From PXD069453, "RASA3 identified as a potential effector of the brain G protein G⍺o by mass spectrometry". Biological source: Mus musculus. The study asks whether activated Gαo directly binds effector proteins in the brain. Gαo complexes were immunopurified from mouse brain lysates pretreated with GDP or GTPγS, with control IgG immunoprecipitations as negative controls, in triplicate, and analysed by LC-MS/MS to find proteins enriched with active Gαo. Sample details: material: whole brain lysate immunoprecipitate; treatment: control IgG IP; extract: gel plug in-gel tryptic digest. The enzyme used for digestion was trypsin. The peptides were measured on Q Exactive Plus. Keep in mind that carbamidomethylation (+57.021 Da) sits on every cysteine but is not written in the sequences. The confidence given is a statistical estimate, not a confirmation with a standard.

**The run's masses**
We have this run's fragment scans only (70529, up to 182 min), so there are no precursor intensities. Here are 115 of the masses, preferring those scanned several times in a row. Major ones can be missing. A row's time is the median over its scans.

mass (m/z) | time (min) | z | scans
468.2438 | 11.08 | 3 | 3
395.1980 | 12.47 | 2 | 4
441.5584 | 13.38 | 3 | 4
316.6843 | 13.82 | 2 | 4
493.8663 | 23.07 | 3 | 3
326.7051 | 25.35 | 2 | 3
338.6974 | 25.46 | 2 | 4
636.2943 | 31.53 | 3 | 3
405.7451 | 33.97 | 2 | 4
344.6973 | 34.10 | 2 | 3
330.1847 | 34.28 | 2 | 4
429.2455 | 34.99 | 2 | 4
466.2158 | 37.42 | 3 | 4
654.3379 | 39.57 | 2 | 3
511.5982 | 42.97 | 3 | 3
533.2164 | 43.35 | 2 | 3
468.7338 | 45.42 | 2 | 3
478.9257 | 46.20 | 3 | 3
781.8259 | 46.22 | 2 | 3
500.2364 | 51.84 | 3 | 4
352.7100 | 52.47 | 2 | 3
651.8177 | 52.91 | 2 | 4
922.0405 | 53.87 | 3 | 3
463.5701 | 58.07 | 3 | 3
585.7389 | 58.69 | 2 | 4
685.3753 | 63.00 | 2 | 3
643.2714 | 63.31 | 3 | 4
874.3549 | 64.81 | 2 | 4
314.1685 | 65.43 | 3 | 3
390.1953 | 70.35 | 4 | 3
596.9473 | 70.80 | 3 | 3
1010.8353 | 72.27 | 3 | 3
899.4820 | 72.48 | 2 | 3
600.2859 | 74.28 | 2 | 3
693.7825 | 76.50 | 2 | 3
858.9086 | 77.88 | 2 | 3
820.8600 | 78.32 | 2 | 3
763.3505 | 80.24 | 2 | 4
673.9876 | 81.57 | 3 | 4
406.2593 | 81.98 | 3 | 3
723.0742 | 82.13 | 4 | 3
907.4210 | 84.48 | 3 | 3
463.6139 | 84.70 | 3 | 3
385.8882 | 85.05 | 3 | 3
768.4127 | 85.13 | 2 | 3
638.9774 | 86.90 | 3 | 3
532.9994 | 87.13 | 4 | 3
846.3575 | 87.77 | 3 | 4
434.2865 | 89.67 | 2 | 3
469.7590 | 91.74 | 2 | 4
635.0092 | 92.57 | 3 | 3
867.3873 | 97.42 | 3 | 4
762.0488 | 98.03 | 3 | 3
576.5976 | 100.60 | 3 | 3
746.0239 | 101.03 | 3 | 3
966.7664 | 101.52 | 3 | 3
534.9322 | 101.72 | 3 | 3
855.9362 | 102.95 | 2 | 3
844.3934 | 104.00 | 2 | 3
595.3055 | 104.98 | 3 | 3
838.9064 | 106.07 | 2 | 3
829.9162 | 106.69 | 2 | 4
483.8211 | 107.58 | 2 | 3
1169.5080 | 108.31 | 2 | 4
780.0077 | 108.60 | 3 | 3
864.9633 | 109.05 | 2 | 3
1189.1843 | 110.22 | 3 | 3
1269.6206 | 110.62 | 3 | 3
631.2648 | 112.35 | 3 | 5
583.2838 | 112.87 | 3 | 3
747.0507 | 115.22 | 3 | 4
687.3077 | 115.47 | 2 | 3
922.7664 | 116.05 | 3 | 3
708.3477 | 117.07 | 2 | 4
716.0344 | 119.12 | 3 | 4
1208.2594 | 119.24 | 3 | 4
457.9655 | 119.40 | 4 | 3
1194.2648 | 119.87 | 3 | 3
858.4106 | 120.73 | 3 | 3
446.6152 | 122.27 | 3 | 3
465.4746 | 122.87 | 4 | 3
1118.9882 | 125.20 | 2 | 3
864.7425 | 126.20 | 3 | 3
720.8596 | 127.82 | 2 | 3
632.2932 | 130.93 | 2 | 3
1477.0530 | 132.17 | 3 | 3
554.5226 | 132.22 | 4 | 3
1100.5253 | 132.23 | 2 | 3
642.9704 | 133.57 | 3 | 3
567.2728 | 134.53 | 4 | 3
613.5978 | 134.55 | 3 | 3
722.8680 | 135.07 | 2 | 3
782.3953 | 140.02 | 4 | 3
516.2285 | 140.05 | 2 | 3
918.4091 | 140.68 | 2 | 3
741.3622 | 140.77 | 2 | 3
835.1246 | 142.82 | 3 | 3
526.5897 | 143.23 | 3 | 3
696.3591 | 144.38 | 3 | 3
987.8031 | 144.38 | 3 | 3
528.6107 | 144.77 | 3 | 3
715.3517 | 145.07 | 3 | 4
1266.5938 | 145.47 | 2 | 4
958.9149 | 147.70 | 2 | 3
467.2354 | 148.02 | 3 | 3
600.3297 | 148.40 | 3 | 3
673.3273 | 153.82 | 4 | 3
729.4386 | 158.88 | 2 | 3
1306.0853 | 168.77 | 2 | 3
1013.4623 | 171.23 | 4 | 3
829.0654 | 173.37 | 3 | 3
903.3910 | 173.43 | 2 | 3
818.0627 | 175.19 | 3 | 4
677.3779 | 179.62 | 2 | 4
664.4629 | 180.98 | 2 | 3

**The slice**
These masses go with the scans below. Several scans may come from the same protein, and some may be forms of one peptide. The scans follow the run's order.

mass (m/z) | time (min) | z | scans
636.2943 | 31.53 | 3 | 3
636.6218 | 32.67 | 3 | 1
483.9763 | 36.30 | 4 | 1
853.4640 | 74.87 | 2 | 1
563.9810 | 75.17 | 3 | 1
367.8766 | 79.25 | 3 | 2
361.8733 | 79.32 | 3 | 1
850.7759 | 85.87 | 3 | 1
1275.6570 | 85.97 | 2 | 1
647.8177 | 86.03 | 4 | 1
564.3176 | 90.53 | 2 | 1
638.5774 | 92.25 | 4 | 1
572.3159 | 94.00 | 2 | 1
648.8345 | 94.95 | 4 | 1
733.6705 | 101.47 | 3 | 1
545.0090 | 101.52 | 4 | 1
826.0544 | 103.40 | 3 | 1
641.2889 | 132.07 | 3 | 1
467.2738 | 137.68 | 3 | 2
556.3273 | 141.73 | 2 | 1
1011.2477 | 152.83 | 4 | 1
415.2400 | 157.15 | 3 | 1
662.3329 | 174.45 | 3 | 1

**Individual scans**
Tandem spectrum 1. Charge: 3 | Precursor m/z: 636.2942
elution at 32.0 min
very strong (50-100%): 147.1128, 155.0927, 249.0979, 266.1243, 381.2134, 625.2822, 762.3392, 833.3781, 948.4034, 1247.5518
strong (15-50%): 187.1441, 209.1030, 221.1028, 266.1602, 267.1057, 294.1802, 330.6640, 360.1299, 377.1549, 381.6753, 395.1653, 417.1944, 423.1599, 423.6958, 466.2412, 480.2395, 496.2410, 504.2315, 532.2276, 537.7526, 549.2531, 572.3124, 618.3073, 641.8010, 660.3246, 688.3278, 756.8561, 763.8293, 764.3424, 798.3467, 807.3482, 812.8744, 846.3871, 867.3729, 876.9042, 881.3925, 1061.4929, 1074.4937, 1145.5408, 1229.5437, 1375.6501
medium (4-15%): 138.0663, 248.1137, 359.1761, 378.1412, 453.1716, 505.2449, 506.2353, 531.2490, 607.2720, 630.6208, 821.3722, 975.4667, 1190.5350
Proposed sequence: HQEHKGEIDAHEDSFK (0.99)
Source protein: Spectrin alpha chain, non-erythrocytic 1 (Sptan1, P16546)
Marked peaks:
| m/z | ion |
|---|---|
| 147.11 | y1 |
| 294.18 | y2 |
| 381.21 | y3 |
| 496.24 | y4 |
| 625.28 | y5 |
| 762.34 | y6 |
| 381.68 | y6^2 |
| 833.38 | y7 |
| 417.19 | y7^2 |
| 948.40 | y8 |
| 1061.49 | y9 |
| 531.25 | y9^2 |
| 1190.54 | y10 |
| 1247.55 | y11 |
| 1375.65 | y12 |
| 688.33 | y12^2 |
| 756.86 | y13^2 |
| 821.37 | y14^2 |
| 266.12 | b2 |
| 395.17 | b3 |
| 532.23 | b4 |
| 660.32 | b5 |
| 330.66 | b5^2 |
| 359.18 | b6^2 |
| 846.39 | b7 |
| 423.70 | b7^2 |
| 480.24 | b8^2 |
| 1074.49 | b9 |
| 537.75 | b9^2 |
| 1145.54 | b10 |
| 641.80 | b11^2 |
| 763.83 | b13^2 |
| 807.35 | b14^2 |
| 607.27 | y5-18 |
| 1229.54 | y11-18 |
| 812.87 | y14-17^2 |
| 876.90 | y15-17^2 |
| 248.11 | b2-18 |
| 249.10 | b2-17 |
| 377.15 | b3-18 |
| 378.14 | b3-17 |
| 798.35 | b14-18^2 |
| 504.23 | a4 |
| 630.62 | precursor-17^3 |
| 209.10 | int. AH |
| 266.16 | int. HK |
| 453.17 | int. DAHE |

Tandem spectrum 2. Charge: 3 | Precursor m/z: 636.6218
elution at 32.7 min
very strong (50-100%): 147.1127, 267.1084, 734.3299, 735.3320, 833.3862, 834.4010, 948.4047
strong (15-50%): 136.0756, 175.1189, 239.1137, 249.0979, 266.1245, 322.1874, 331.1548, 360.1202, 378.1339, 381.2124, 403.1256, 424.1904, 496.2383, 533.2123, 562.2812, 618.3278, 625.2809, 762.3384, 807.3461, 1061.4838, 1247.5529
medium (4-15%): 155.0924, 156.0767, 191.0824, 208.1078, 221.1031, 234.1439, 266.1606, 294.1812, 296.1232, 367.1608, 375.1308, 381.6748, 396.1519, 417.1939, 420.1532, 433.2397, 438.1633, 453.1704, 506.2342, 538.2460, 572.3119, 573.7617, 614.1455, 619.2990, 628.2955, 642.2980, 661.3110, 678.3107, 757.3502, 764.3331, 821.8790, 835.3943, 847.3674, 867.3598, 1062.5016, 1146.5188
Against scan 1, this peptide measures about 0.98 Da heavier. The peaks in common include scan 1's y5, y6, y6^2, y7, y7^2, y8, y9 and y11. Moved by the same mass, divided by the ion's charge: scan 1's b2 to 267.11, b3 to 396.15, b4 to 533.21, b5 to 661.31, b5^2 to 331.15.
Proposed sequence: HQ[Deamidated]EHKGEIDAHEDSFK (0.75)
Source protein: Spectrin alpha chain, non-erythrocytic 1 (Sptan1, P16546), if the peptide is right
Marked peaks:
| m/z | ion |
|---|---|
| 147.11 | y1 |
| 294.18 | y2 |
| 381.21 | y3 |
| 496.24 | y4 |
| 625.28 | y5 |
| 762.34 | y6 |
| 381.67 | y6^2 |
| 833.39 | y7 |
| 417.19 | y7^2 |
| 948.40 | y8 |
| 1061.48 | y9 |
| 1247.55 | y11 |
| 267.11 | b2 |
| 396.15 | b3 |
| 533.21 | b4 |
| 661.31 | b5 |
| 331.15 | b5^2 |
| 847.37 | b7 |
| 424.19 | b7^2 |
| 538.25 | b9^2 |
| 1146.52 | b10 |
| 573.76 | b10^2 |
| 642.30 | b11^2 |
| 764.33 | b13^2 |
| 249.10 | b2-18 |
| 378.13 | b3-18 |
| 239.11 | a2 |
| 266.16 | int. HK |
| 453.17 | int. DAHE |

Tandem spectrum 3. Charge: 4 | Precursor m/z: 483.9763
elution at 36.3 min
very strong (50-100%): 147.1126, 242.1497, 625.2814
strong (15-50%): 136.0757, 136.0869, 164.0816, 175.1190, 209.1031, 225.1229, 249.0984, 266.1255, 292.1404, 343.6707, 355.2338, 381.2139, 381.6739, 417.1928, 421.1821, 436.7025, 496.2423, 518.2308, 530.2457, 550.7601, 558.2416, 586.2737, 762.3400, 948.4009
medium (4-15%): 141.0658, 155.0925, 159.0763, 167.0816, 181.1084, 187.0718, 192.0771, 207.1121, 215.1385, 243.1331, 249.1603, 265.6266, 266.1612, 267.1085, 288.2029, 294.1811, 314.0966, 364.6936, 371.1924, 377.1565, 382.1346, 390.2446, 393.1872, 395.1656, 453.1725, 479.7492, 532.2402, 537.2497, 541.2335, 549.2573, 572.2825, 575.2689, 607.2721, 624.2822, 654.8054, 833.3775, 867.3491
Against scan 1, this peptide measures about 26.02 Da heavier. Recurring here: that scan's y3, y4, y5, y6, y6^2, y7, y7^2 and y8. Shifted by that mass, divided by the ion's charge: that scan's b2 to 292.14, b3 to 421.18, b4 to 558.24, b5^2 to 343.67, b7^2 to 436.70.
Proposed sequence: [Delta:H(2)C(2)]-HQEHKGEIDAHEDSFK (0.80)
Source protein: Spectrin alpha chain, non-erythrocytic 1 (Sptan1, P16546), if the peptide is right
Marked peaks:
| m/z | ion |
|---|---|
| 147.11 | y1 |
| 294.18 | y2 |
| 381.21 | y3 |
| 496.24 | y4 |
| 625.28 | y5 |
| 762.34 | y6 |
| 381.67 | y6^2 |
| 833.38 | y7 |
| 417.19 | y7^2 |
| 948.40 | y8 |
| 624.28 | y11^2 |
| 164.08 | b1 |
| 292.14 | b2 |
| 421.18 | b3 |
| 558.24 | b4 |
| 343.67 | b5^2 |
| 436.70 | b7^2 |
| 550.76 | b9^2 |
| 586.27 | b10^2 |
| 654.81 | b11^2 |
| 518.23 | b13^3 |
| 607.27 | y5-18 |
| 136.09 | a1 |
| 393.19 | a3 |
| 530.25 | a4 |
| 159.08 | int. GE-28 |
| 181.11 | int. AH-28 |
| 187.07 | int. GE |
| 209.10 | int. AH |
| 215.14 | int. EI-28 |
| 225.12 | int. EI-18 |
| 243.13 | int. EI |
| 249.10 | int. EH-18 |
| 266.16 | int. HK |
| 267.11 | int. EH |
| 377.16 | int. QEH-18 |
| 382.13 | int. HED |
| 395.17 | int. QEH |
| 453.17 | int. DAHE |

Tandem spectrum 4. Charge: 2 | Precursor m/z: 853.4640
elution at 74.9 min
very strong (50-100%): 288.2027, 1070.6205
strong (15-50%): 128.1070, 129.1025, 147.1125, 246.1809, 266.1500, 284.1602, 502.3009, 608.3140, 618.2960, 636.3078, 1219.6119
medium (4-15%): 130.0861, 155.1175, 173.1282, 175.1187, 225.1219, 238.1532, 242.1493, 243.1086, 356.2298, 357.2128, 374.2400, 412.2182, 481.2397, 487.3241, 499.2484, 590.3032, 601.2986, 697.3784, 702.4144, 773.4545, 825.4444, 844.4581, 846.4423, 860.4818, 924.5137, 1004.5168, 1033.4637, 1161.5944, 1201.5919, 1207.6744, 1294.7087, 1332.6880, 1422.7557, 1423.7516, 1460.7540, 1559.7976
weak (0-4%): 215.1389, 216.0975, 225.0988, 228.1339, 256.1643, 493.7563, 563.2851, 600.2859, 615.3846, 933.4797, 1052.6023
Proposed sequence: [Acetyl]-LQQSHPLSASQIQVK (0.85)
Source protein: Spectrin alpha chain, non-erythrocytic 1 (Sptan1, P16546)
Marked peaks:
| m/z | ion |
|---|---|
| 147.11 | y1 |
| 246.18 | y2 |
| 374.24 | y3 |
| 487.32 | y4 |
| 615.38 | y5 |
| 702.41 | y6 |
| 773.45 | y7 |
| 860.48 | y8 |
| 1070.62 | y10 |
| 1207.67 | y11 |
| 1294.71 | y12 |
| 1422.76 | y13 |
| 284.16 | b2 |
| 412.22 | b3 |
| 499.25 | b4 |
| 636.31 | b5 |
| 846.44 | b7 |
| 933.48 | b8 |
| 1004.52 | b9 |
| 1219.61 | b11 |
| 1332.69 | b12 |
| 1460.75 | b13 |
| 1559.80 | b14 |
| 129.10 | y1-18 |
| 130.09 | y1-17 |
| 356.23 | y3-18 |
| 357.21 | y3-17 |
| 1052.60 | y10-18 |
| 266.15 | b2-18 |
| 481.24 | b4-18 |
| 618.30 | b5-18 |
| 493.76 | b9-18^2 |
| 1201.59 | b11-18 |
| 601.30 | b11-18^2 |
| 128.11 | a1 |
| 256.16 | a2 |
| 608.31 | a5 |
| 844.46 | precursor-18^2 |
| 216.10 | int. QS |
| 225.10 | int. SH |
| 228.13 | int. QV |
| 242.15 | int. QI |
| 1423.75 | y13 M+1 |

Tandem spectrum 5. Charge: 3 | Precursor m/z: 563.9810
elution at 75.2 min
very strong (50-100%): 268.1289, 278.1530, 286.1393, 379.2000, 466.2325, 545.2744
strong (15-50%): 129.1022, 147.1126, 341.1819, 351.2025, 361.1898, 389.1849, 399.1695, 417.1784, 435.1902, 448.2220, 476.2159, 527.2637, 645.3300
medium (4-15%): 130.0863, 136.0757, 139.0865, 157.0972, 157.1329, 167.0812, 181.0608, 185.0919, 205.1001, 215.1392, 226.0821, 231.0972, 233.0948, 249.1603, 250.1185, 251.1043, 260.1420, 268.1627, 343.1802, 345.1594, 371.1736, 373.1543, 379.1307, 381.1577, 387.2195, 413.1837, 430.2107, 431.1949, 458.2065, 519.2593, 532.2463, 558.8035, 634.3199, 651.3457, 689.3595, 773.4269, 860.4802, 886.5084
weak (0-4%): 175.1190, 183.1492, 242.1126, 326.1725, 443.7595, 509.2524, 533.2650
Proposed sequence: no confident match

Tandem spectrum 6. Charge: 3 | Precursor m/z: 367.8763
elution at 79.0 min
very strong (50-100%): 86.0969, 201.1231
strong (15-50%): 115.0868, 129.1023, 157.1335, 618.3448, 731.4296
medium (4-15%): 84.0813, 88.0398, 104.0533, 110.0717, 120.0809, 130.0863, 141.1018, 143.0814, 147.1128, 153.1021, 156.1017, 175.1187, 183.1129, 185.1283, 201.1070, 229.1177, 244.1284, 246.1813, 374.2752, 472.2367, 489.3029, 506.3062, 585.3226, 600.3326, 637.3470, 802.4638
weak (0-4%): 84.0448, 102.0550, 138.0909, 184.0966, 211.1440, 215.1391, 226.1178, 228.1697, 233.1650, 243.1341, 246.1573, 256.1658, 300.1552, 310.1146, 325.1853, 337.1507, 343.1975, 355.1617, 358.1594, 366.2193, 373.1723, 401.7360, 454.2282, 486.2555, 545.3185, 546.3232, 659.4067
Proposed sequence: DLAALEDKVK (0.99)
Source protein: Spectrin alpha chain, non-erythrocytic 1 (Sptan1, P16546)
Marked peaks:
| m/z | ion |
|---|---|
| 147.11 | y1 |
| 246.18 | y2 |
| 374.28 | y3 |
| 489.30 | y4 |
| 618.34 | y5 |
| 731.43 | y6 |
| 366.22 | y6^2 |
| 802.46 | y7 |
| 401.74 | y7^2 |
| 229.12 | b2 |
| 300.16 | b3 |
| 129.10 | y1-18 |
| 130.09 | y1-17 |
| 228.17 | y2-18 |
| 600.33 | y5-18 |
| 88.04 | a1 |
| 201.12 | a2 |
| 115.09 | int. AA-28 |
| 143.08 | int. AA |
| 157.13 | int. LA-28 |
| 185.13 | int. LA |
| 215.14 | int. LE-28 |
| 243.13 | int. LE |
| 244.13 | int. DK |
| 256.17 | int. LAA |
| 343.20 | int. DKV |
| 355.16 | int. EDK-18 |
| 358.16 | int. LED |
| 373.17 | int. EDK |
| 472.24 | int. EDKV |
| 486.26 | int. LEDK |
| 84.04 | Imm-E-18 |
| 84.08 | Imm-K-17 |
| 86.10 | Imm-L/I |
| 102.06 | Imm-E |

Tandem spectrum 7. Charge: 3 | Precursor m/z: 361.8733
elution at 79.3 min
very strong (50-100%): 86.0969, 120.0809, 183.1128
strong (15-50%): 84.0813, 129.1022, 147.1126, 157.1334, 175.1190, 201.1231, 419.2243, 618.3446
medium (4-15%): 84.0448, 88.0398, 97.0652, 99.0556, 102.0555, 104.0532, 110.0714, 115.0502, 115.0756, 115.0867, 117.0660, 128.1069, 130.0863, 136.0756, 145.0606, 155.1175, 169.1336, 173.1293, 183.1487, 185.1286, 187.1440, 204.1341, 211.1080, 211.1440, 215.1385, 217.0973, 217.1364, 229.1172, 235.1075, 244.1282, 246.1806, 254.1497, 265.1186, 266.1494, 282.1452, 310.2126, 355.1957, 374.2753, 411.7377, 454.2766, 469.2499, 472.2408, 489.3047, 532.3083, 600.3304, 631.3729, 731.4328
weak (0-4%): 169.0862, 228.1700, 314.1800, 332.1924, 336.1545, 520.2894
Against scan 6, the neutral mass is about 18.01 Da lighter. The peaks in common include that scan's y1, y2, y3, y4, y5 and y6. Moved by the same mass: scan 6's b2 to 211.11, b3 to 282.15.
Proposed sequence: D[Dehydrated]LAALEDKVK (0.85)
Source protein: Spectrin alpha chain, non-erythrocytic 1 (Sptan1, P16546)
Marked peaks:
| m/z | ion |
|---|---|
| 147.11 | y1 |
| 246.18 | y2 |
| 374.28 | y3 |
| 489.30 | y4 |
| 618.34 | y5 |
| 731.43 | y6 |
| 211.11 | b2 |
| 282.15 | b3 |
| 469.25 | b9^2 |
| 129.10 | y1-18 |
| 130.09 | y1-17 |
| 228.17 | y2-18 |
| 600.33 | y5-18 |
| 183.11 | a2 |
| 254.15 | a3 |
| 472.24 | int. EDKV |
| 84.04 | Imm-E-18 |
| 84.08 | Imm-K-17 |
| 86.10 | Imm-L/I |
| 88.04 | Imm-D |
| 102.06 | Imm-E |

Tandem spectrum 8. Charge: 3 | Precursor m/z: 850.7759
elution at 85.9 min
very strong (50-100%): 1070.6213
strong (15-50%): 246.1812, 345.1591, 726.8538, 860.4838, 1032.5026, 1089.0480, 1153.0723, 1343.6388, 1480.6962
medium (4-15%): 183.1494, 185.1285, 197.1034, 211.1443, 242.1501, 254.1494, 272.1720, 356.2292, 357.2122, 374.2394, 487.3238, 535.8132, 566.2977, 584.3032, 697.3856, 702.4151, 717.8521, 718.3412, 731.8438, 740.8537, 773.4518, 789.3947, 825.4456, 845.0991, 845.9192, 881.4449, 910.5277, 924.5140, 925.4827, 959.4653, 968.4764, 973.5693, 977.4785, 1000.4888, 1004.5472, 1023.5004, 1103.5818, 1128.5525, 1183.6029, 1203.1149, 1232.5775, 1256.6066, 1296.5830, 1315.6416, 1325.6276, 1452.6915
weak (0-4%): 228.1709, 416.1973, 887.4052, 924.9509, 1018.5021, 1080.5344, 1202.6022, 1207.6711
Relative to scan 4, this peptide measures about 844.39 Da heavier. Shared peaks include scan 4's y2, y3, y4, y6, y7, y8, y10 and y11. Moved by the same mass: scan 4's b2 to 1128.55 (b10 here), b3 to 1256.61 (b11 here), b4 to 1343.64 (b12 here), b5 to 1480.70 (b13 here).
Proposed sequence: ALCAEADRLQQSHPLSASQIQVK (0.99)
Source protein: Spectrin alpha chain, non-erythrocytic 1 (Sptan1, P16546)
Marked peaks:
| m/z | ion |
|---|---|
| 246.18 | y2 |
| 374.24 | y3 |
| 487.32 | y4 |
| 702.42 | y6 |
| 773.45 | y7 |
| 860.48 | y8 |
| 973.57 | y9 |
| 1070.62 | y10 |
| 535.81 | y10^2 |
| 1207.67 | y11 |
| 1103.58 | y20^2 |
| 1183.60 | y21^2 |
| 185.13 | b2 |
| 345.16 | b3 |
| 416.20 | b4 |
| 887.41 | b8 |
| 1000.49 | b9 |
| 1128.55 | b10 |
| 1256.61 | b11 |
| 1343.64 | b12 |
| 1480.70 | b13 |
| 740.85 | b13^2 |
| 845.92 | b15^2 |
| 924.95 | b17^2 |
| 968.48 | b18^2 |
| 1032.50 | b19^2 |
| 1089.05 | b20^2 |
| 1153.07 | b21^2 |
| 1202.60 | b22^2 |
| 228.17 | y2-18 |
| 356.23 | y3-18 |
| 357.21 | y3-17 |
| 1325.63 | b12-18 |
| 731.84 | b13-18^2 |
| 959.47 | b18-18^2 |
| 1023.50 | b19-18^2 |
| 1080.53 | b20-17^2 |
| 1315.64 | a12 |
| 845.10 | precursor-17^3 |
| 183.15 | int. PL-28 |
| 211.14 | int. PL |
| 242.15 | int. LQ |
| 584.30 | int. PLSASQ |

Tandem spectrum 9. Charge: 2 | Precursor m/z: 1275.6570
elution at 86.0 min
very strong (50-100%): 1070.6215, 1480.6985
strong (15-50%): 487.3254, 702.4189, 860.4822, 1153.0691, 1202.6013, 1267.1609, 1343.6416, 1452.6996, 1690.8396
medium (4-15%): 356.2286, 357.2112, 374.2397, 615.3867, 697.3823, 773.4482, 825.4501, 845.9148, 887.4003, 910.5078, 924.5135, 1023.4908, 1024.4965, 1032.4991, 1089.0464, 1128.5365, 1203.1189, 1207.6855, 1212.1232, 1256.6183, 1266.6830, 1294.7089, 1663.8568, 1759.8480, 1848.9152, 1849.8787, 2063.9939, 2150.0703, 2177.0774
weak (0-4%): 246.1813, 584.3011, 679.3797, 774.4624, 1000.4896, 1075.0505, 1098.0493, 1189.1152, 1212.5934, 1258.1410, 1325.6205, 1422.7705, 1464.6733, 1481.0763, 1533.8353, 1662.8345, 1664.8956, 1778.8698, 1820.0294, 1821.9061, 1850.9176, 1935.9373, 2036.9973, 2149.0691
Same neutral mass as scan 8, in a different charge state and at about the same time. Shared peaks include scan 8's y2, y3, y4, y6, y7, y8, y10 and y11.
Proposed sequence: ALCAEADRLQQSHPLSASQIQVK (0.99)
Source protein: Spectrin alpha chain, non-erythrocytic 1 (Sptan1, P16546)
Marked peaks:
| m/z | ion |
|---|---|
| 246.18 | y2 |
| 374.24 | y3 |
| 487.33 | y4 |
| 615.39 | y5 |
| 702.42 | y6 |
| 773.45 | y7 |
| 860.48 | y8 |
| 1070.62 | y10 |
| 1207.69 | y11 |
| 1294.71 | y12 |
| 1422.77 | y13 |
| 1820.03 | y16 |
| 910.51 | y16^2 |
| 887.40 | b8 |
| 1000.49 | b9 |
| 1128.54 | b10 |
| 1256.62 | b11 |
| 1343.64 | b12 |
| 1480.70 | b13 |
| 1690.84 | b15 |
| 845.91 | b15^2 |
| 1848.92 | b17 |
| 1935.94 | b18 |
| 2063.99 | b19 |
| 1032.50 | b19^2 |
| 2177.08 | b20 |
| 1089.05 | b20^2 |
| 1153.07 | b21^2 |
| 1202.60 | b22^2 |
| 356.23 | y3-18 |
| 357.21 | y3-17 |
| 1325.62 | b12-18 |
| 1759.85 | b16-18 |
| 1023.49 | b19-18^2 |
| 1452.70 | a13 |
| 1662.83 | a15 |
| 1267.16 | precursor-17^2 |
| 584.30 | int. PLSASQ |

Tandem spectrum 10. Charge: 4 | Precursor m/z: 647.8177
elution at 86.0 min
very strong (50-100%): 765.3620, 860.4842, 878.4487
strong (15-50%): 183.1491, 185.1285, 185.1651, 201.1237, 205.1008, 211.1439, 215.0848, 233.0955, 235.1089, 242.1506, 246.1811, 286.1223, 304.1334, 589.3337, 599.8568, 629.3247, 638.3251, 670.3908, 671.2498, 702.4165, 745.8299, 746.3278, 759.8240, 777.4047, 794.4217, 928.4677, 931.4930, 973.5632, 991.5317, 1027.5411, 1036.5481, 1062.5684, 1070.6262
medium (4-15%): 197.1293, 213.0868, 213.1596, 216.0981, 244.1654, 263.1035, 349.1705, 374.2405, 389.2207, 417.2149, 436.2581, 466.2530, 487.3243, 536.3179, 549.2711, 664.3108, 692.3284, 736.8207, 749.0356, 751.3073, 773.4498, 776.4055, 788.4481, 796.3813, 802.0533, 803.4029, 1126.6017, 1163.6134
Proposed sequence: ALCAEADRLQQSHPLSASQIQVK and a calcium ion in place of two protons (+37.947 Da), position not fixed by the fragments (0.40)
Source protein: Spectrin alpha chain, non-erythrocytic 1 (Sptan1, P16546), if the peptide is right
Marked peaks:
| m/z | ion |
|---|---|
| 246.18 | y2 |
| 374.24 | y3 |
| 487.32 | y4 |
| 244.17 | y4^2 |
| 702.42 | y6 |
| 773.45 | y7 |
| 860.48 | y8 |
| 973.56 | y9 |
| 1070.63 | y10 |
| 802.05 | y21^3 |
| 185.13 | b2 |
| 759.82 | b13^2 |
| 751.31 | b13-17^2 |

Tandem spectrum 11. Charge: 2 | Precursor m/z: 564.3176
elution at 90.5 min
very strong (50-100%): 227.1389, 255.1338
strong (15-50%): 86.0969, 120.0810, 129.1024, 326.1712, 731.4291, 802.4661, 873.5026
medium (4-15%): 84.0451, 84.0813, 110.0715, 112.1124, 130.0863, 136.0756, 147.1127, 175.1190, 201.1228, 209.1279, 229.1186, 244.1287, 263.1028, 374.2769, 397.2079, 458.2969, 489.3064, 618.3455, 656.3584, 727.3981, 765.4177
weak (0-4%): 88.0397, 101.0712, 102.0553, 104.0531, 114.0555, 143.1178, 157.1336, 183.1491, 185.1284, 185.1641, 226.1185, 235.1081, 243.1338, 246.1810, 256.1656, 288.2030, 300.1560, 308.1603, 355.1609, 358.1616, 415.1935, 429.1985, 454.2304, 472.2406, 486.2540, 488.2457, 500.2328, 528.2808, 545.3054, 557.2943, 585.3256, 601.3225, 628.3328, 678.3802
Against scan 6, the neutral mass is about 26.01 Da heavier. Shared peaks include scan 6's y1, y2, y3, y4, y5, y6 and y7. Moved by the same mass: that scan's b2 to 255.13, b3 to 326.17.
Proposed sequence: [Delta:H(2)C(2)]-DLAALEDKVK (0.75)
Source protein: Spectrin alpha chain, non-erythrocytic 1 (Sptan1, P16546), if the peptide is right
Marked peaks:
| m/z | ion |
|---|---|
| 147.11 | y1 |
| 246.18 | y2 |
| 374.28 | y3 |
| 489.31 | y4 |
| 618.35 | y5 |
| 731.43 | y6 |
| 802.47 | y7 |
| 873.50 | y8 |
| 255.13 | b2 |
| 326.17 | b3 |
| 397.21 | b4 |
| 129.10 | y1-18 |
| 130.09 | y1-17 |
| 601.32 | y5-17 |
| 308.16 | b3-18 |
| 114.06 | a1 |
| 227.14 | a2 |
| 157.13 | int. LA-28 |
| 185.13 | int. LA |
| 243.13 | int. LE |
| 244.13 | int. DK |
| 256.17 | int. LAA |
| 358.16 | int. LED |
| 429.20 | int. ALED |
| 472.24 | int. EDKV |
| 486.25 | int. LEDK |
| 84.05 | Imm-E-18 |
| 84.08 | Imm-K-17 |
| 86.10 | Imm-L/I |
| 88.04 | Imm-D |
| 102.06 | Imm-E |

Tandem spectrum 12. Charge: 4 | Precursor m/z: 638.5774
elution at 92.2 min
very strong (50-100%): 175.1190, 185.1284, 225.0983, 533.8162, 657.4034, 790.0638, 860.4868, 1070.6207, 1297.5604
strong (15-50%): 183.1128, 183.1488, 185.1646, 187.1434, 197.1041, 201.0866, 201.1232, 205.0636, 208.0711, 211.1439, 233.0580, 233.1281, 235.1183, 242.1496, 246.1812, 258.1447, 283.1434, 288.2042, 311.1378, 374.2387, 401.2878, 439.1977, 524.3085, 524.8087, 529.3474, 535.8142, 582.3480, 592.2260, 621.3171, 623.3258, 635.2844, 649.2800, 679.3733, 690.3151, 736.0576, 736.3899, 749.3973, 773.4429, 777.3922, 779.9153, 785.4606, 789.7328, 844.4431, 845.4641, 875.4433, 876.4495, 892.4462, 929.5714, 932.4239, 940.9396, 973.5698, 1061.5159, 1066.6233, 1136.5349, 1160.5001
Proposed sequence: ALCAEADRLQQ[Deamidated]SHPLSASQIQVK (0.40); or ALCAEADRLQ[Deamidated]QSHPLSASQIQVK (0.30); or ALCAEADRLQQSHPLSASQIQVK at M+1 (0.10); or ALCAEADR[Deamidated]LQQSHPLSASQIQVK (0.05)
Source protein: Spectrin alpha chain, non-erythrocytic 1 (Sptan1, P16546)
Marked peaks for the leading candidate:
| m/z | ion |
|---|---|
| 246.18 | y2 |
| 374.24 | y3 |
| 773.44 | y7 |
| 860.49 | y8 |
| 973.57 | y9 |
| 1070.62 | y10 |
| 535.81 | y10^2 |
| 736.39 | y20^3 |
| 789.73 | y21^3 |
| 185.13 | b2 |
| 790.06 | y21^3 M+1 |

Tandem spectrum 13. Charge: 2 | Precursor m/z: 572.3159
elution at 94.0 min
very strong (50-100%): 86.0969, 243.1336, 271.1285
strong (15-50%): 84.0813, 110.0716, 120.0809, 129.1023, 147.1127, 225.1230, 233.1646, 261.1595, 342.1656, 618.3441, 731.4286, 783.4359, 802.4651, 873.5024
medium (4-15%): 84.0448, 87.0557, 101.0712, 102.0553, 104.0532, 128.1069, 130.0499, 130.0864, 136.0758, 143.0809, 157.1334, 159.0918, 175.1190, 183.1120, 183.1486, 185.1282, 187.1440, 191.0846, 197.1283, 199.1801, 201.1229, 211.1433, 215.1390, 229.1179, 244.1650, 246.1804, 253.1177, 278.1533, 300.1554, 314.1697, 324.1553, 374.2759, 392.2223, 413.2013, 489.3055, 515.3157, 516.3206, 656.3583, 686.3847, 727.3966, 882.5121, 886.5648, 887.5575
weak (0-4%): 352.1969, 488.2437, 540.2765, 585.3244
Proposed sequence: [Acetyl]-DLAALEDKVK (0.35)
Source protein: Spectrin alpha chain, non-erythrocytic 1 (Sptan1, P16546), if the peptide is right
Marked peaks:
| m/z | ion |
|---|---|
| 147.11 | y1 |
| 246.18 | y2 |
| 374.28 | y3 |
| 489.31 | y4 |
| 618.34 | y5 |
| 731.43 | y6 |
| 802.47 | y7 |
| 873.50 | y8 |
| 271.13 | b2 |
| 342.17 | b3 |
| 413.20 | b4 |
| 129.10 | y1-18 |
| 130.09 | y1-17 |
| 253.12 | b2-18 |
| 324.16 | b3-18 |
| 130.05 | a1 |
| 243.13 | a2 |
| 314.17 | a3 |
| 143.08 | int. AA |
| 157.13 | int. LA-28 |
| 185.13 | int. LA |
| 84.04 | Imm-E-18 |
| 84.08 | Imm-K-17 |
| 86.10 | Imm-L/I |
| 102.06 | Imm-E |

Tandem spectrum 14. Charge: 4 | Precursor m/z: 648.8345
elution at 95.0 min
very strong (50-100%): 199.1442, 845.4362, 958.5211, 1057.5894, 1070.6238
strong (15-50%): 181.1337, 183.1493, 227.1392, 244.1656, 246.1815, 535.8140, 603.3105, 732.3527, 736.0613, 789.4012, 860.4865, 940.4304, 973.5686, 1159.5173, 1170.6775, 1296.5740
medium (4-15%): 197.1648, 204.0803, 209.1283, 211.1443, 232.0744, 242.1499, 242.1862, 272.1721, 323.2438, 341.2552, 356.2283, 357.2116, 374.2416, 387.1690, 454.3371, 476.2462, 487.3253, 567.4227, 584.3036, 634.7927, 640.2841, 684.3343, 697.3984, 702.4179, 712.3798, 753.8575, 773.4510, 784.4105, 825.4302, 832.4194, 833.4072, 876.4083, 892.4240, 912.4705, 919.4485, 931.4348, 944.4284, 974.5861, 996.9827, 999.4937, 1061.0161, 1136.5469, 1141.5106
Relative to scan 8, the neutral mass is about 42.00 Da heavier. Shared peaks include scan 8's y3, y4, y6, y7, y8, y9, y10 and y10^2. Moved by the same mass: scan 8's b3 to 387.17.
Proposed sequence: [Acetyl]-ALCAEADRLQQSHPLSASQIQVK (0.85)
Source protein: Spectrin alpha chain, non-erythrocytic 1 (Sptan1, P16546)
Marked peaks:
| m/z | ion |
|---|---|
| 246.18 | y2 |
| 374.24 | y3 |
| 487.33 | y4 |
| 244.17 | y4^2 |
| 702.42 | y6 |
| 773.45 | y7 |
| 860.49 | y8 |
| 973.57 | y9 |
| 1070.62 | y10 |
| 535.81 | y10^2 |
| 712.38 | y19^3 |
| 736.06 | y20^3 |
| 789.40 | y21^3 |
| 227.14 | b2 |
| 387.17 | b3 |
| 356.23 | y3-18 |
| 357.21 | y3-17 |
| 209.13 | b2-18 |
| 640.28 | b6-18 |
| 199.14 | a2 |
| 183.15 | int. PL-28 |
| 204.08 | int. CA-28 |
| 211.14 | int. PL |
| 232.07 | int. CA |
| 242.15 | int. LQ |
| 584.30 | int. PLSASQ |

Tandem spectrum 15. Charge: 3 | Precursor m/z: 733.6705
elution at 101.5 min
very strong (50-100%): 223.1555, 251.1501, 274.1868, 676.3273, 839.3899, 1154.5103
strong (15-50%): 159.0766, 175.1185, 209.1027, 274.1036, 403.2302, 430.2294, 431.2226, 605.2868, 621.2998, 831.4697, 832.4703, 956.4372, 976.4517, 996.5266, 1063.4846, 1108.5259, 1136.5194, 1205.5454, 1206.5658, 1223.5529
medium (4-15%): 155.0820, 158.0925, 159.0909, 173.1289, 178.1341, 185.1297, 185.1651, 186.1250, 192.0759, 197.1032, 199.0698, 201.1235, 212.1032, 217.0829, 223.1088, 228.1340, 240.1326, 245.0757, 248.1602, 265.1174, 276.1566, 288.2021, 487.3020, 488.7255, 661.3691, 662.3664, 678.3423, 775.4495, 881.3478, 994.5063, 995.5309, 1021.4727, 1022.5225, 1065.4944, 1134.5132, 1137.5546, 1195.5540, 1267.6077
Proposed sequence: SADESGQALLAASHYASDEVR and a sodium ion in place of a proton (+21.982 Da), position not fixed by the fragments (0.90)
Source protein: Spectrin alpha chain, non-erythrocytic 1 (Sptan1, P16546)
Marked peaks:
| m/z | ion |
|---|---|
| 175.12 | y1 |
| 274.19 | y2 |
| 403.23 | y3 |
| 605.29 | y5 |
| 676.33 | y6 |
| 839.39 | y7 |
| 976.45 | y8 |
| 488.73 | y8^2 |
| 1063.48 | y9 |
| 1134.51 | y10 |
| 1205.55 | y11 |
| 159.08 | b2 |
| 274.10 | b3 |
| 881.35 | b9 |
| 1065.49 | b11 |
| 1136.52 | b12 |
| 1223.55 | b13 |
| 158.09 | y1-17 |
| 1108.53 | a12 |
| 1195.55 | a13 |
| 185.13 | int. AL |
| 217.08 | int. DE-28 |
| 245.08 | int. DE |

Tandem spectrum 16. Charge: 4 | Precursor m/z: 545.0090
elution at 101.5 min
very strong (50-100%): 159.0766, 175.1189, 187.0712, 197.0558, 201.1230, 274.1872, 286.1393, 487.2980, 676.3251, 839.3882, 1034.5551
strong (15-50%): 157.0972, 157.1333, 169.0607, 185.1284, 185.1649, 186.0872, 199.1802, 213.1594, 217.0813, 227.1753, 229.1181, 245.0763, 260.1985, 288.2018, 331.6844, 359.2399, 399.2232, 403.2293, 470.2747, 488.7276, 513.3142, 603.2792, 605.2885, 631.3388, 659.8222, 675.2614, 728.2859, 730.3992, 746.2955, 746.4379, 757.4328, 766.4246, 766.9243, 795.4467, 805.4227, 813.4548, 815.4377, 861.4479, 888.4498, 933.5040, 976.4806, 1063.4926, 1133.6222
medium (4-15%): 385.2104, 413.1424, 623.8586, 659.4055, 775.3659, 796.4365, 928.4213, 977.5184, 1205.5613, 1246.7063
Relative to scan 15, the neutral mass is about 21.98 Da lighter. Recurring here: that scan's y1, y2, y3, y5, y6, y7, y8^2 and y11.
Proposed sequence: SADESGQALLAASHYASDEVR (0.99)
Source protein: Spectrin alpha chain, non-erythrocytic 1 (Sptan1, P16546)
Marked peaks:
| m/z | ion |
|---|---|
| 175.12 | y1 |
| 274.19 | y2 |
| 403.23 | y3 |
| 605.29 | y5 |
| 676.33 | y6 |
| 839.39 | y7 |
| 488.73 | y8^2 |
| 1205.56 | y11 |
| 603.28 | y11^2 |
| 659.82 | y12^2 |
| 159.08 | b2 |
| 675.26 | b7 |
| 746.30 | b8 |
| 728.29 | b8-18 |

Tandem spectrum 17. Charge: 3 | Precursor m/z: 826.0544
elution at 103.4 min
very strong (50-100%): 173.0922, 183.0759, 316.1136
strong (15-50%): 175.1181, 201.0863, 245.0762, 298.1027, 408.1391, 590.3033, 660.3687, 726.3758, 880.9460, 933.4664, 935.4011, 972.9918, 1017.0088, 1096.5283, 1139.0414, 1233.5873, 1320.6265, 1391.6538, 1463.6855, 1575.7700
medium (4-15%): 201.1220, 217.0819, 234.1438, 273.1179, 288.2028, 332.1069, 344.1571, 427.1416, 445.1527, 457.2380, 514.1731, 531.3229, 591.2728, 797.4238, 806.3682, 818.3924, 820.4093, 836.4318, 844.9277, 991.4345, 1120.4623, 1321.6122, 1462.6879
Proposed sequence: [Acetyl]-SADESGQALLAASHYASDEVREK (0.90)
Source protein: Spectrin alpha chain, non-erythrocytic 1 (Sptan1, P16546)
Marked peaks:
| m/z | ion |
|---|---|
| 531.32 | y4 |
| 660.37 | y5 |
| 933.47 | y8 |
| 1096.53 | y9 |
| 1233.59 | y10 |
| 1320.63 | y11 |
| 1391.65 | y12 |
| 1462.69 | y13 |
| 1575.77 | y14 |
| 844.93 | y15^2 |
| 972.99 | y18^2 |
| 201.09 | b2 |
| 316.11 | b3 |
| 445.15 | b4 |
| 836.43 | y15-17^2 |
| 183.08 | b2-18 |
| 298.10 | b3-18 |
| 427.14 | b4-18 |
| 514.17 | b5-18 |
| 173.09 | a2 |
| 217.08 | int. ES |
| 245.08 | int. DE |
| 273.12 | int. SGQ |
| 332.11 | int. DES |
| 344.16 | int. SGQA |

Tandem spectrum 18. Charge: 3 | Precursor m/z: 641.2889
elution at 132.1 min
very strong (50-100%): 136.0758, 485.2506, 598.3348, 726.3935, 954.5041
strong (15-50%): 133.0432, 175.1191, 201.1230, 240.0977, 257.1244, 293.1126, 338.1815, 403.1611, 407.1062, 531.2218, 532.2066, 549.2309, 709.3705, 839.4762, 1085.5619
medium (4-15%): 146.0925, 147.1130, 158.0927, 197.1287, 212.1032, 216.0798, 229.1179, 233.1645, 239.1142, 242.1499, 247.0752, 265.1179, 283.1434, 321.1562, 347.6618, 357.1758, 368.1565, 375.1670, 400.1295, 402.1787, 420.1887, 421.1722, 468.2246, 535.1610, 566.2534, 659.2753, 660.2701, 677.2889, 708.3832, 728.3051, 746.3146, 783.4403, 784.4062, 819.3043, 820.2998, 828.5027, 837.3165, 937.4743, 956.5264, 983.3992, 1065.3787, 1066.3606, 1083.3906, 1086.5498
Proposed sequence: QQYEQCMDLQLFYR (0.99)
Source protein: Spectrin alpha chain, non-erythrocytic 1 (Sptan1, P16546)
Marked peaks:
| m/z | ion |
|---|---|
| 175.12 | y1 |
| 338.18 | y2 |
| 485.25 | y3 |
| 598.33 | y4 |
| 726.39 | y5 |
| 839.48 | y6 |
| 954.50 | y7 |
| 257.12 | b2 |
| 420.19 | b3 |
| 549.23 | b4 |
| 677.29 | b5 |
| 837.32 | b6 |
| 1083.39 | b8 |
| 158.09 | y1-17 |
| 321.16 | y2-17 |
| 468.22 | y3-17 |
| 709.37 | y5-17 |
| 937.47 | y7-17 |
| 239.11 | b2-18 |
| 240.10 | b2-17 |
| 402.18 | b3-18 |
| 403.16 | b3-17 |
| 531.22 | b4-18 |
| 532.21 | b4-17 |
| 659.28 | b5-18 |
| 819.30 | b6-18 |
| 820.30 | b6-17 |
| 1065.38 | b8-18 |
| 1066.36 | b8-17 |
| 201.12 | int. DL-28 |
| 229.12 | int. DL |
| 242.15 | int. LQ |
| 247.08 | int. MD |
| 265.12 | int. YE-28 |
| 293.11 | int. YE |
| 357.18 | int. DLQ |
| 407.11 | int. CMD |
| 421.17 | int. QYE |
| 535.16 | int. QCMD |
| 133.04 | Imm-C(cam) |
| 136.08 | Imm-Y |

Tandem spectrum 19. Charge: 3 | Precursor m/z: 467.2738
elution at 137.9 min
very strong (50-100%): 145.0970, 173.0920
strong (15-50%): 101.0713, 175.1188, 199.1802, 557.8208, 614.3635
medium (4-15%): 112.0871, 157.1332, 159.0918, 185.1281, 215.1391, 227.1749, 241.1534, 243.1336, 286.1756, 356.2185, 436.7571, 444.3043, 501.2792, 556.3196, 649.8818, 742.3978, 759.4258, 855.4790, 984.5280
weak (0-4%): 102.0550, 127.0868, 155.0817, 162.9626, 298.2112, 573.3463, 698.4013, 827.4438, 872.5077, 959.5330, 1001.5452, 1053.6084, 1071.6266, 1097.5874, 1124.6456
Proposed sequence: TALLELWELRR (0.99)
Source protein: Spectrin alpha chain, non-erythrocytic 1 (Sptan1, P16546)
Marked peaks:
| m/z | ion |
|---|---|
| 175.12 | y1 |
| 444.30 | y3 |
| 573.35 | y4 |
| 759.43 | y5 |
| 872.51 | y6 |
| 436.76 | y6^2 |
| 1001.55 | y7 |
| 501.28 | y7^2 |
| 557.82 | y8^2 |
| 614.36 | y9^2 |
| 649.88 | y10^2 |
| 173.09 | b2 |
| 286.18 | b3 |
| 556.32 | y4-17 |
| 742.40 | y5-17 |
| 855.48 | y6-17 |
| 984.53 | y7-17 |
| 155.08 | b2-18 |
| 145.10 | a2 |
| 157.13 | int. AL-28 |
| 185.13 | int. AL |
| 199.18 | int. LL-28 |
| 215.14 | int. LE-28 |
| 227.17 | int. LL |
| 243.13 | int. LE |
| 298.21 | int. ALL |
| 356.22 | int. LLE |
| 102.06 | Imm-E |
| 112.09 | Imm-R-17 |
| 159.09 | Imm-W |

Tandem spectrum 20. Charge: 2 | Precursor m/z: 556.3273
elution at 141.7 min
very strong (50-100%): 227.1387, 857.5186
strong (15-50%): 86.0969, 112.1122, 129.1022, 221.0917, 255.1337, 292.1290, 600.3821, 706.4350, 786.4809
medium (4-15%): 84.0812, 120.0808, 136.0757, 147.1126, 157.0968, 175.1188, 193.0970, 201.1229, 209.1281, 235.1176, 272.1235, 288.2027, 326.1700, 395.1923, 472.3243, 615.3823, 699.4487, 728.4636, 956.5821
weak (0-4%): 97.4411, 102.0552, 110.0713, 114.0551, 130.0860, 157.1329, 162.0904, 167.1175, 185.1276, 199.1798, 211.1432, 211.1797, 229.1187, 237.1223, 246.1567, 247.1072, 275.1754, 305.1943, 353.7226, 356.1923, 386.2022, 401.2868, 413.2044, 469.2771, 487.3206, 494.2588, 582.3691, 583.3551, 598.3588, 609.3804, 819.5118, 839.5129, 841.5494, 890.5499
Proposed sequence: [Delta:H(2)C(2)]-DLASVQALLR (0.70)
Source protein: Spectrin alpha chain, non-erythrocytic 1 (Sptan1, P16546), if the peptide is right
Marked peaks:
| m/z | ion |
|---|---|
| 175.12 | y1 |
| 288.20 | y2 |
| 401.29 | y3 |
| 472.32 | y4 |
| 600.38 | y5 |
| 699.45 | y6 |
| 786.48 | y7 |
| 857.52 | y8 |
| 255.13 | b2 |
| 326.17 | b3 |
| 413.20 | b4 |
| 583.36 | y5-17 |
| 839.51 | y8-18 |
| 237.12 | b2-18 |
| 395.19 | b4-18 |
| 494.26 | b5-18 |
| 114.06 | a1 |
| 227.14 | a2 |
| 157.13 | int. LA-28 |
| 185.13 | int. LA |
| 386.20 | int. ASVQ |
| 86.10 | Imm-L/I |

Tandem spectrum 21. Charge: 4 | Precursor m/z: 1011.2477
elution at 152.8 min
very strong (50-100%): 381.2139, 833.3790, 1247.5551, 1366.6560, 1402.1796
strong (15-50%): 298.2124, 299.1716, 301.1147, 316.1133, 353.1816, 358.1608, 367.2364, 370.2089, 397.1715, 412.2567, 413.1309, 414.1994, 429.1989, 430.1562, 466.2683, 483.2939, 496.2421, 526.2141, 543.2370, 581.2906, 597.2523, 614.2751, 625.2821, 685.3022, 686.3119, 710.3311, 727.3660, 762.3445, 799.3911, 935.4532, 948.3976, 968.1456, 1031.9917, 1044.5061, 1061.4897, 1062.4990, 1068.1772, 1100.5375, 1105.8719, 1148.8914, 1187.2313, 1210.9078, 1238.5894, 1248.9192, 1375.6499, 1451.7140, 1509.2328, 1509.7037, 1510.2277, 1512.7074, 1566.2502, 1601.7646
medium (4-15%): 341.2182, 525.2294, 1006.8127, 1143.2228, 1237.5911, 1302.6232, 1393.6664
Compared with scan 1, the neutral mass is about 2135.10 Da heavier. The peaks in common include that scan's y4, y5, y6, y7, y8, y9, y11 and y12.
Proposed sequence: ALINADELANDVAGAEALLDRHQEHKGEIDAHEDSFK (0.99)
Source protein: Spectrin alpha chain, non-erythrocytic 1 (Sptan1, P16546)
Marked peaks:
| m/z | ion |
|---|---|
| 381.21 | y3 |
| 496.24 | y4 |
| 625.28 | y5 |
| 762.34 | y6 |
| 833.38 | y7 |
| 948.40 | y8 |
| 1061.49 | y9 |
| 1247.56 | y11 |
| 1375.65 | y12 |
| 1512.71 | y13 |
| 1031.99 | y17^2 |
| 1302.62 | y22^2 |
| 1366.66 | y24^2 |
| 1402.18 | y25^2 |
| 1451.71 | y26^2 |
| 968.15 | y26^3 |
| 1509.23 | y27^2 |
| 1566.25 | y28^2 |
| 1044.51 | y28^3 |
| 1601.76 | y29^2 |
| 1068.18 | y29^3 |
| 1105.87 | y30^3 |
| 1148.89 | y31^3 |
| 1187.23 | y32^3 |
| 1210.91 | y33^3 |
| 1248.92 | y34^3 |
| 298.21 | b3 |
| 412.26 | b4 |
| 483.29 | b5 |
| 727.37 | b7 |
| 1393.67 | y25-17^2 |
| 466.27 | b5-17 |
| 581.29 | b6-17 |
| 710.33 | b7-17 |
| 299.17 | int. INA |
| 301.11 | int. NAD |
| 316.11 | int. ADE |
| 341.22 | int. LIN |
| 358.16 | int. DEL |
| 414.20 | int. INAD |
| 429.20 | int. ADEL |
| 430.16 | int. NADE |
| 1062.50 | y9 M+1 |

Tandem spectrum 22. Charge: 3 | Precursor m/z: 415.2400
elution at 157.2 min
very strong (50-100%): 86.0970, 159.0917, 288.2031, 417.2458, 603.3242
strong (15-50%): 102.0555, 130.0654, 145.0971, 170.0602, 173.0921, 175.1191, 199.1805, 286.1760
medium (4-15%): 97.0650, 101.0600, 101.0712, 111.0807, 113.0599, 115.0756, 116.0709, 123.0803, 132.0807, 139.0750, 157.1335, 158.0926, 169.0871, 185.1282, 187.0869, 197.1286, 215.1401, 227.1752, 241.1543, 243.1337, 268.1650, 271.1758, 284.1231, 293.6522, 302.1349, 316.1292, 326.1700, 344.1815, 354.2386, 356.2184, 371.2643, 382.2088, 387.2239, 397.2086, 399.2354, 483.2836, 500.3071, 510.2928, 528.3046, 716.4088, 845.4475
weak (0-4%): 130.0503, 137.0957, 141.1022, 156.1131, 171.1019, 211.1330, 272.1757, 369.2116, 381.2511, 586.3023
Relative to scan 19, the neutral mass is about 156.10 Da lighter. Shared peaks include scan 19's b2, b3 and y1. Shifted by that mass: that scan's y3 to 288.20 (y2 here), y4 to 417.25 (y3 here), y5 to 603.32 (y4 here), y6 to 716.41 (y5 here), y7 to 845.45 (y6 here).
Proposed sequence: TALLELWELR (0.99)
Source protein: Spectrin alpha chain, non-erythrocytic 1 (Sptan1, P16546)
Marked peaks:
| m/z | ion |
|---|---|
| 175.12 | y1 |
| 288.20 | y2 |
| 417.25 | y3 |
| 603.32 | y4 |
| 716.41 | y5 |
| 845.45 | y6 |
| 173.09 | b2 |
| 286.18 | b3 |
| 528.30 | b5 |
| 158.09 | y1-17 |
| 271.18 | y2-17 |
| 399.24 | y3-18 |
| 586.30 | y4-17 |
| 293.65 | y4-17^2 |
| 268.17 | b3-18 |
| 381.25 | b4-18 |
| 510.29 | b5-18 |
| 145.10 | a2 |
| 500.31 | a5 |
| 157.13 | int. AL-28 |
| 185.13 | int. AL |
| 199.18 | int. LL-28 |
| 215.14 | int. LE-28 |
| 227.18 | int. LL |
| 243.13 | int. LE |
| 316.13 | int. WE |
| 356.22 | int. LLE |
| 86.10 | Imm-L/I |
| 102.06 | Imm-E |
| 159.09 | Imm-W |

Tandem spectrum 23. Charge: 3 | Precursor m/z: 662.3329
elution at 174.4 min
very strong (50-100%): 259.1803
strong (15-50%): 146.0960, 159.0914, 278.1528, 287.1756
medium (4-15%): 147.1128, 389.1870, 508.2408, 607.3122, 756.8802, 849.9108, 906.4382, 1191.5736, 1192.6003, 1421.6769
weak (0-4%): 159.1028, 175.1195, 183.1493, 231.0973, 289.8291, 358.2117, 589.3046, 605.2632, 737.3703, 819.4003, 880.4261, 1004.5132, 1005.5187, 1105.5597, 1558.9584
Proposed sequence: [Delta:H(2)C(2)]-FLADFRDLTSWVTEMK (0.85)
Source protein: Spectrin alpha chain, non-erythrocytic 1 (Sptan1, P16546)
Marked peaks:
| m/z | ion |
|---|---|
| 147.11 | y1 |
| 278.15 | y2 |
| 508.24 | y4 |
| 607.31 | y5 |
| 880.43 | y7 |
| 756.88 | y12^2 |
| 849.91 | y14^2 |
| 287.18 | b2 |
| 358.21 | b3 |
| 1004.51 | b8 |
| 1105.56 | b9 |
| 1192.60 | b10 |
| 389.19 | y3-18 |
| 589.30 | y5-18 |
| 1191.57 | y10-18 |
| 146.10 | a1 |
| 259.18 | a2 |
| 231.10 | int. TE |
| 159.09 | Imm-W |

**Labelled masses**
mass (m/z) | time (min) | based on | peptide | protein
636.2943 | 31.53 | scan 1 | HQEHKGEIDAHEDSFK | Sptan1
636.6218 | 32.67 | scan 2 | HQ[Deamidated]EHKGEIDAHEDSFK (uncertain) | Sptan1, if the peptide is right
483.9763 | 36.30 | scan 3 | [Delta:H(2)C(2)]-HQEHKGEIDAHEDSFK (uncertain) | Sptan1, if the peptide is right
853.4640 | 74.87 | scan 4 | [Acetyl]-LQQSHPLSASQIQVK | Sptan1
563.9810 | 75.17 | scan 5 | not assigned | -
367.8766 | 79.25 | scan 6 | DLAALEDKVK | Sptan1
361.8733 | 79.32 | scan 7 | D[Dehydrated]LAALEDKVK | Sptan1
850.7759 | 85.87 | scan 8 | ALCAEADRLQQSHPLSASQIQVK | Sptan1
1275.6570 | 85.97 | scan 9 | ALCAEADRLQQSHPLSASQIQVK | Sptan1
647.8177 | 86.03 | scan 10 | ALCAEADRLQQSHPLSASQIQVK with a calcium ion in place of two protons (+37.947 Da); the site is not settled (only a guess) | Sptan1, if the peptide is right
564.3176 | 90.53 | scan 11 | [Delta:H(2)C(2)]-DLAALEDKVK (uncertain) | Sptan1, if the peptide is right
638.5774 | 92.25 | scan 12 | ALCAEADRLQQ[Deamidated]SHPLSASQIQVK (modification uncertain) | Sptan1
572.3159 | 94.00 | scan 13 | [Acetyl]-DLAALEDKVK (only a guess) | Sptan1, if the peptide is right
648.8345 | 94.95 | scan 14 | [Acetyl]-ALCAEADRLQQSHPLSASQIQVK | Sptan1
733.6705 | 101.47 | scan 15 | SADESGQALLAASHYASDEVR + a sodium ion in place of a proton (+21.982 Da) (site open) | Sptan1
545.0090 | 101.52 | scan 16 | SADESGQALLAASHYASDEVR | Sptan1
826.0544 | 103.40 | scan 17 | [Acetyl]-SADESGQALLAASHYASDEVREK | Sptan1
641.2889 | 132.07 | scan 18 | QQYEQCMDLQLFYR | Sptan1
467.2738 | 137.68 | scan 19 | TALLELWELRR | Sptan1
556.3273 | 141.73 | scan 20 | [Delta:H(2)C(2)]-DLASVQALLR (uncertain) | Sptan1, if the peptide is right
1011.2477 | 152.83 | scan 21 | ALINADELANDVAGAEALLDRHQEHKGEIDAHEDSFK | Sptan1
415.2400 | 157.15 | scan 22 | TALLELWELR | Sptan1
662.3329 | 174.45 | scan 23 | [Delta:H(2)C(2)]-FLADFRDLTSWVTEMK | Sptan1

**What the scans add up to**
- Scans 1, 4, 6, 7, 8, 9, 12, 14, 15, 16, 17, 18, 19, 21, 22 and 23: 11 peptides of Spectrin alpha chain, non-erythrocytic 1 (Sptan1, P16546). These scans cover residues 303-335, 366-441 and 450-474 of its 2472 residues. Scans 2, 3, 10, 11, 13 and 20 may belong here too.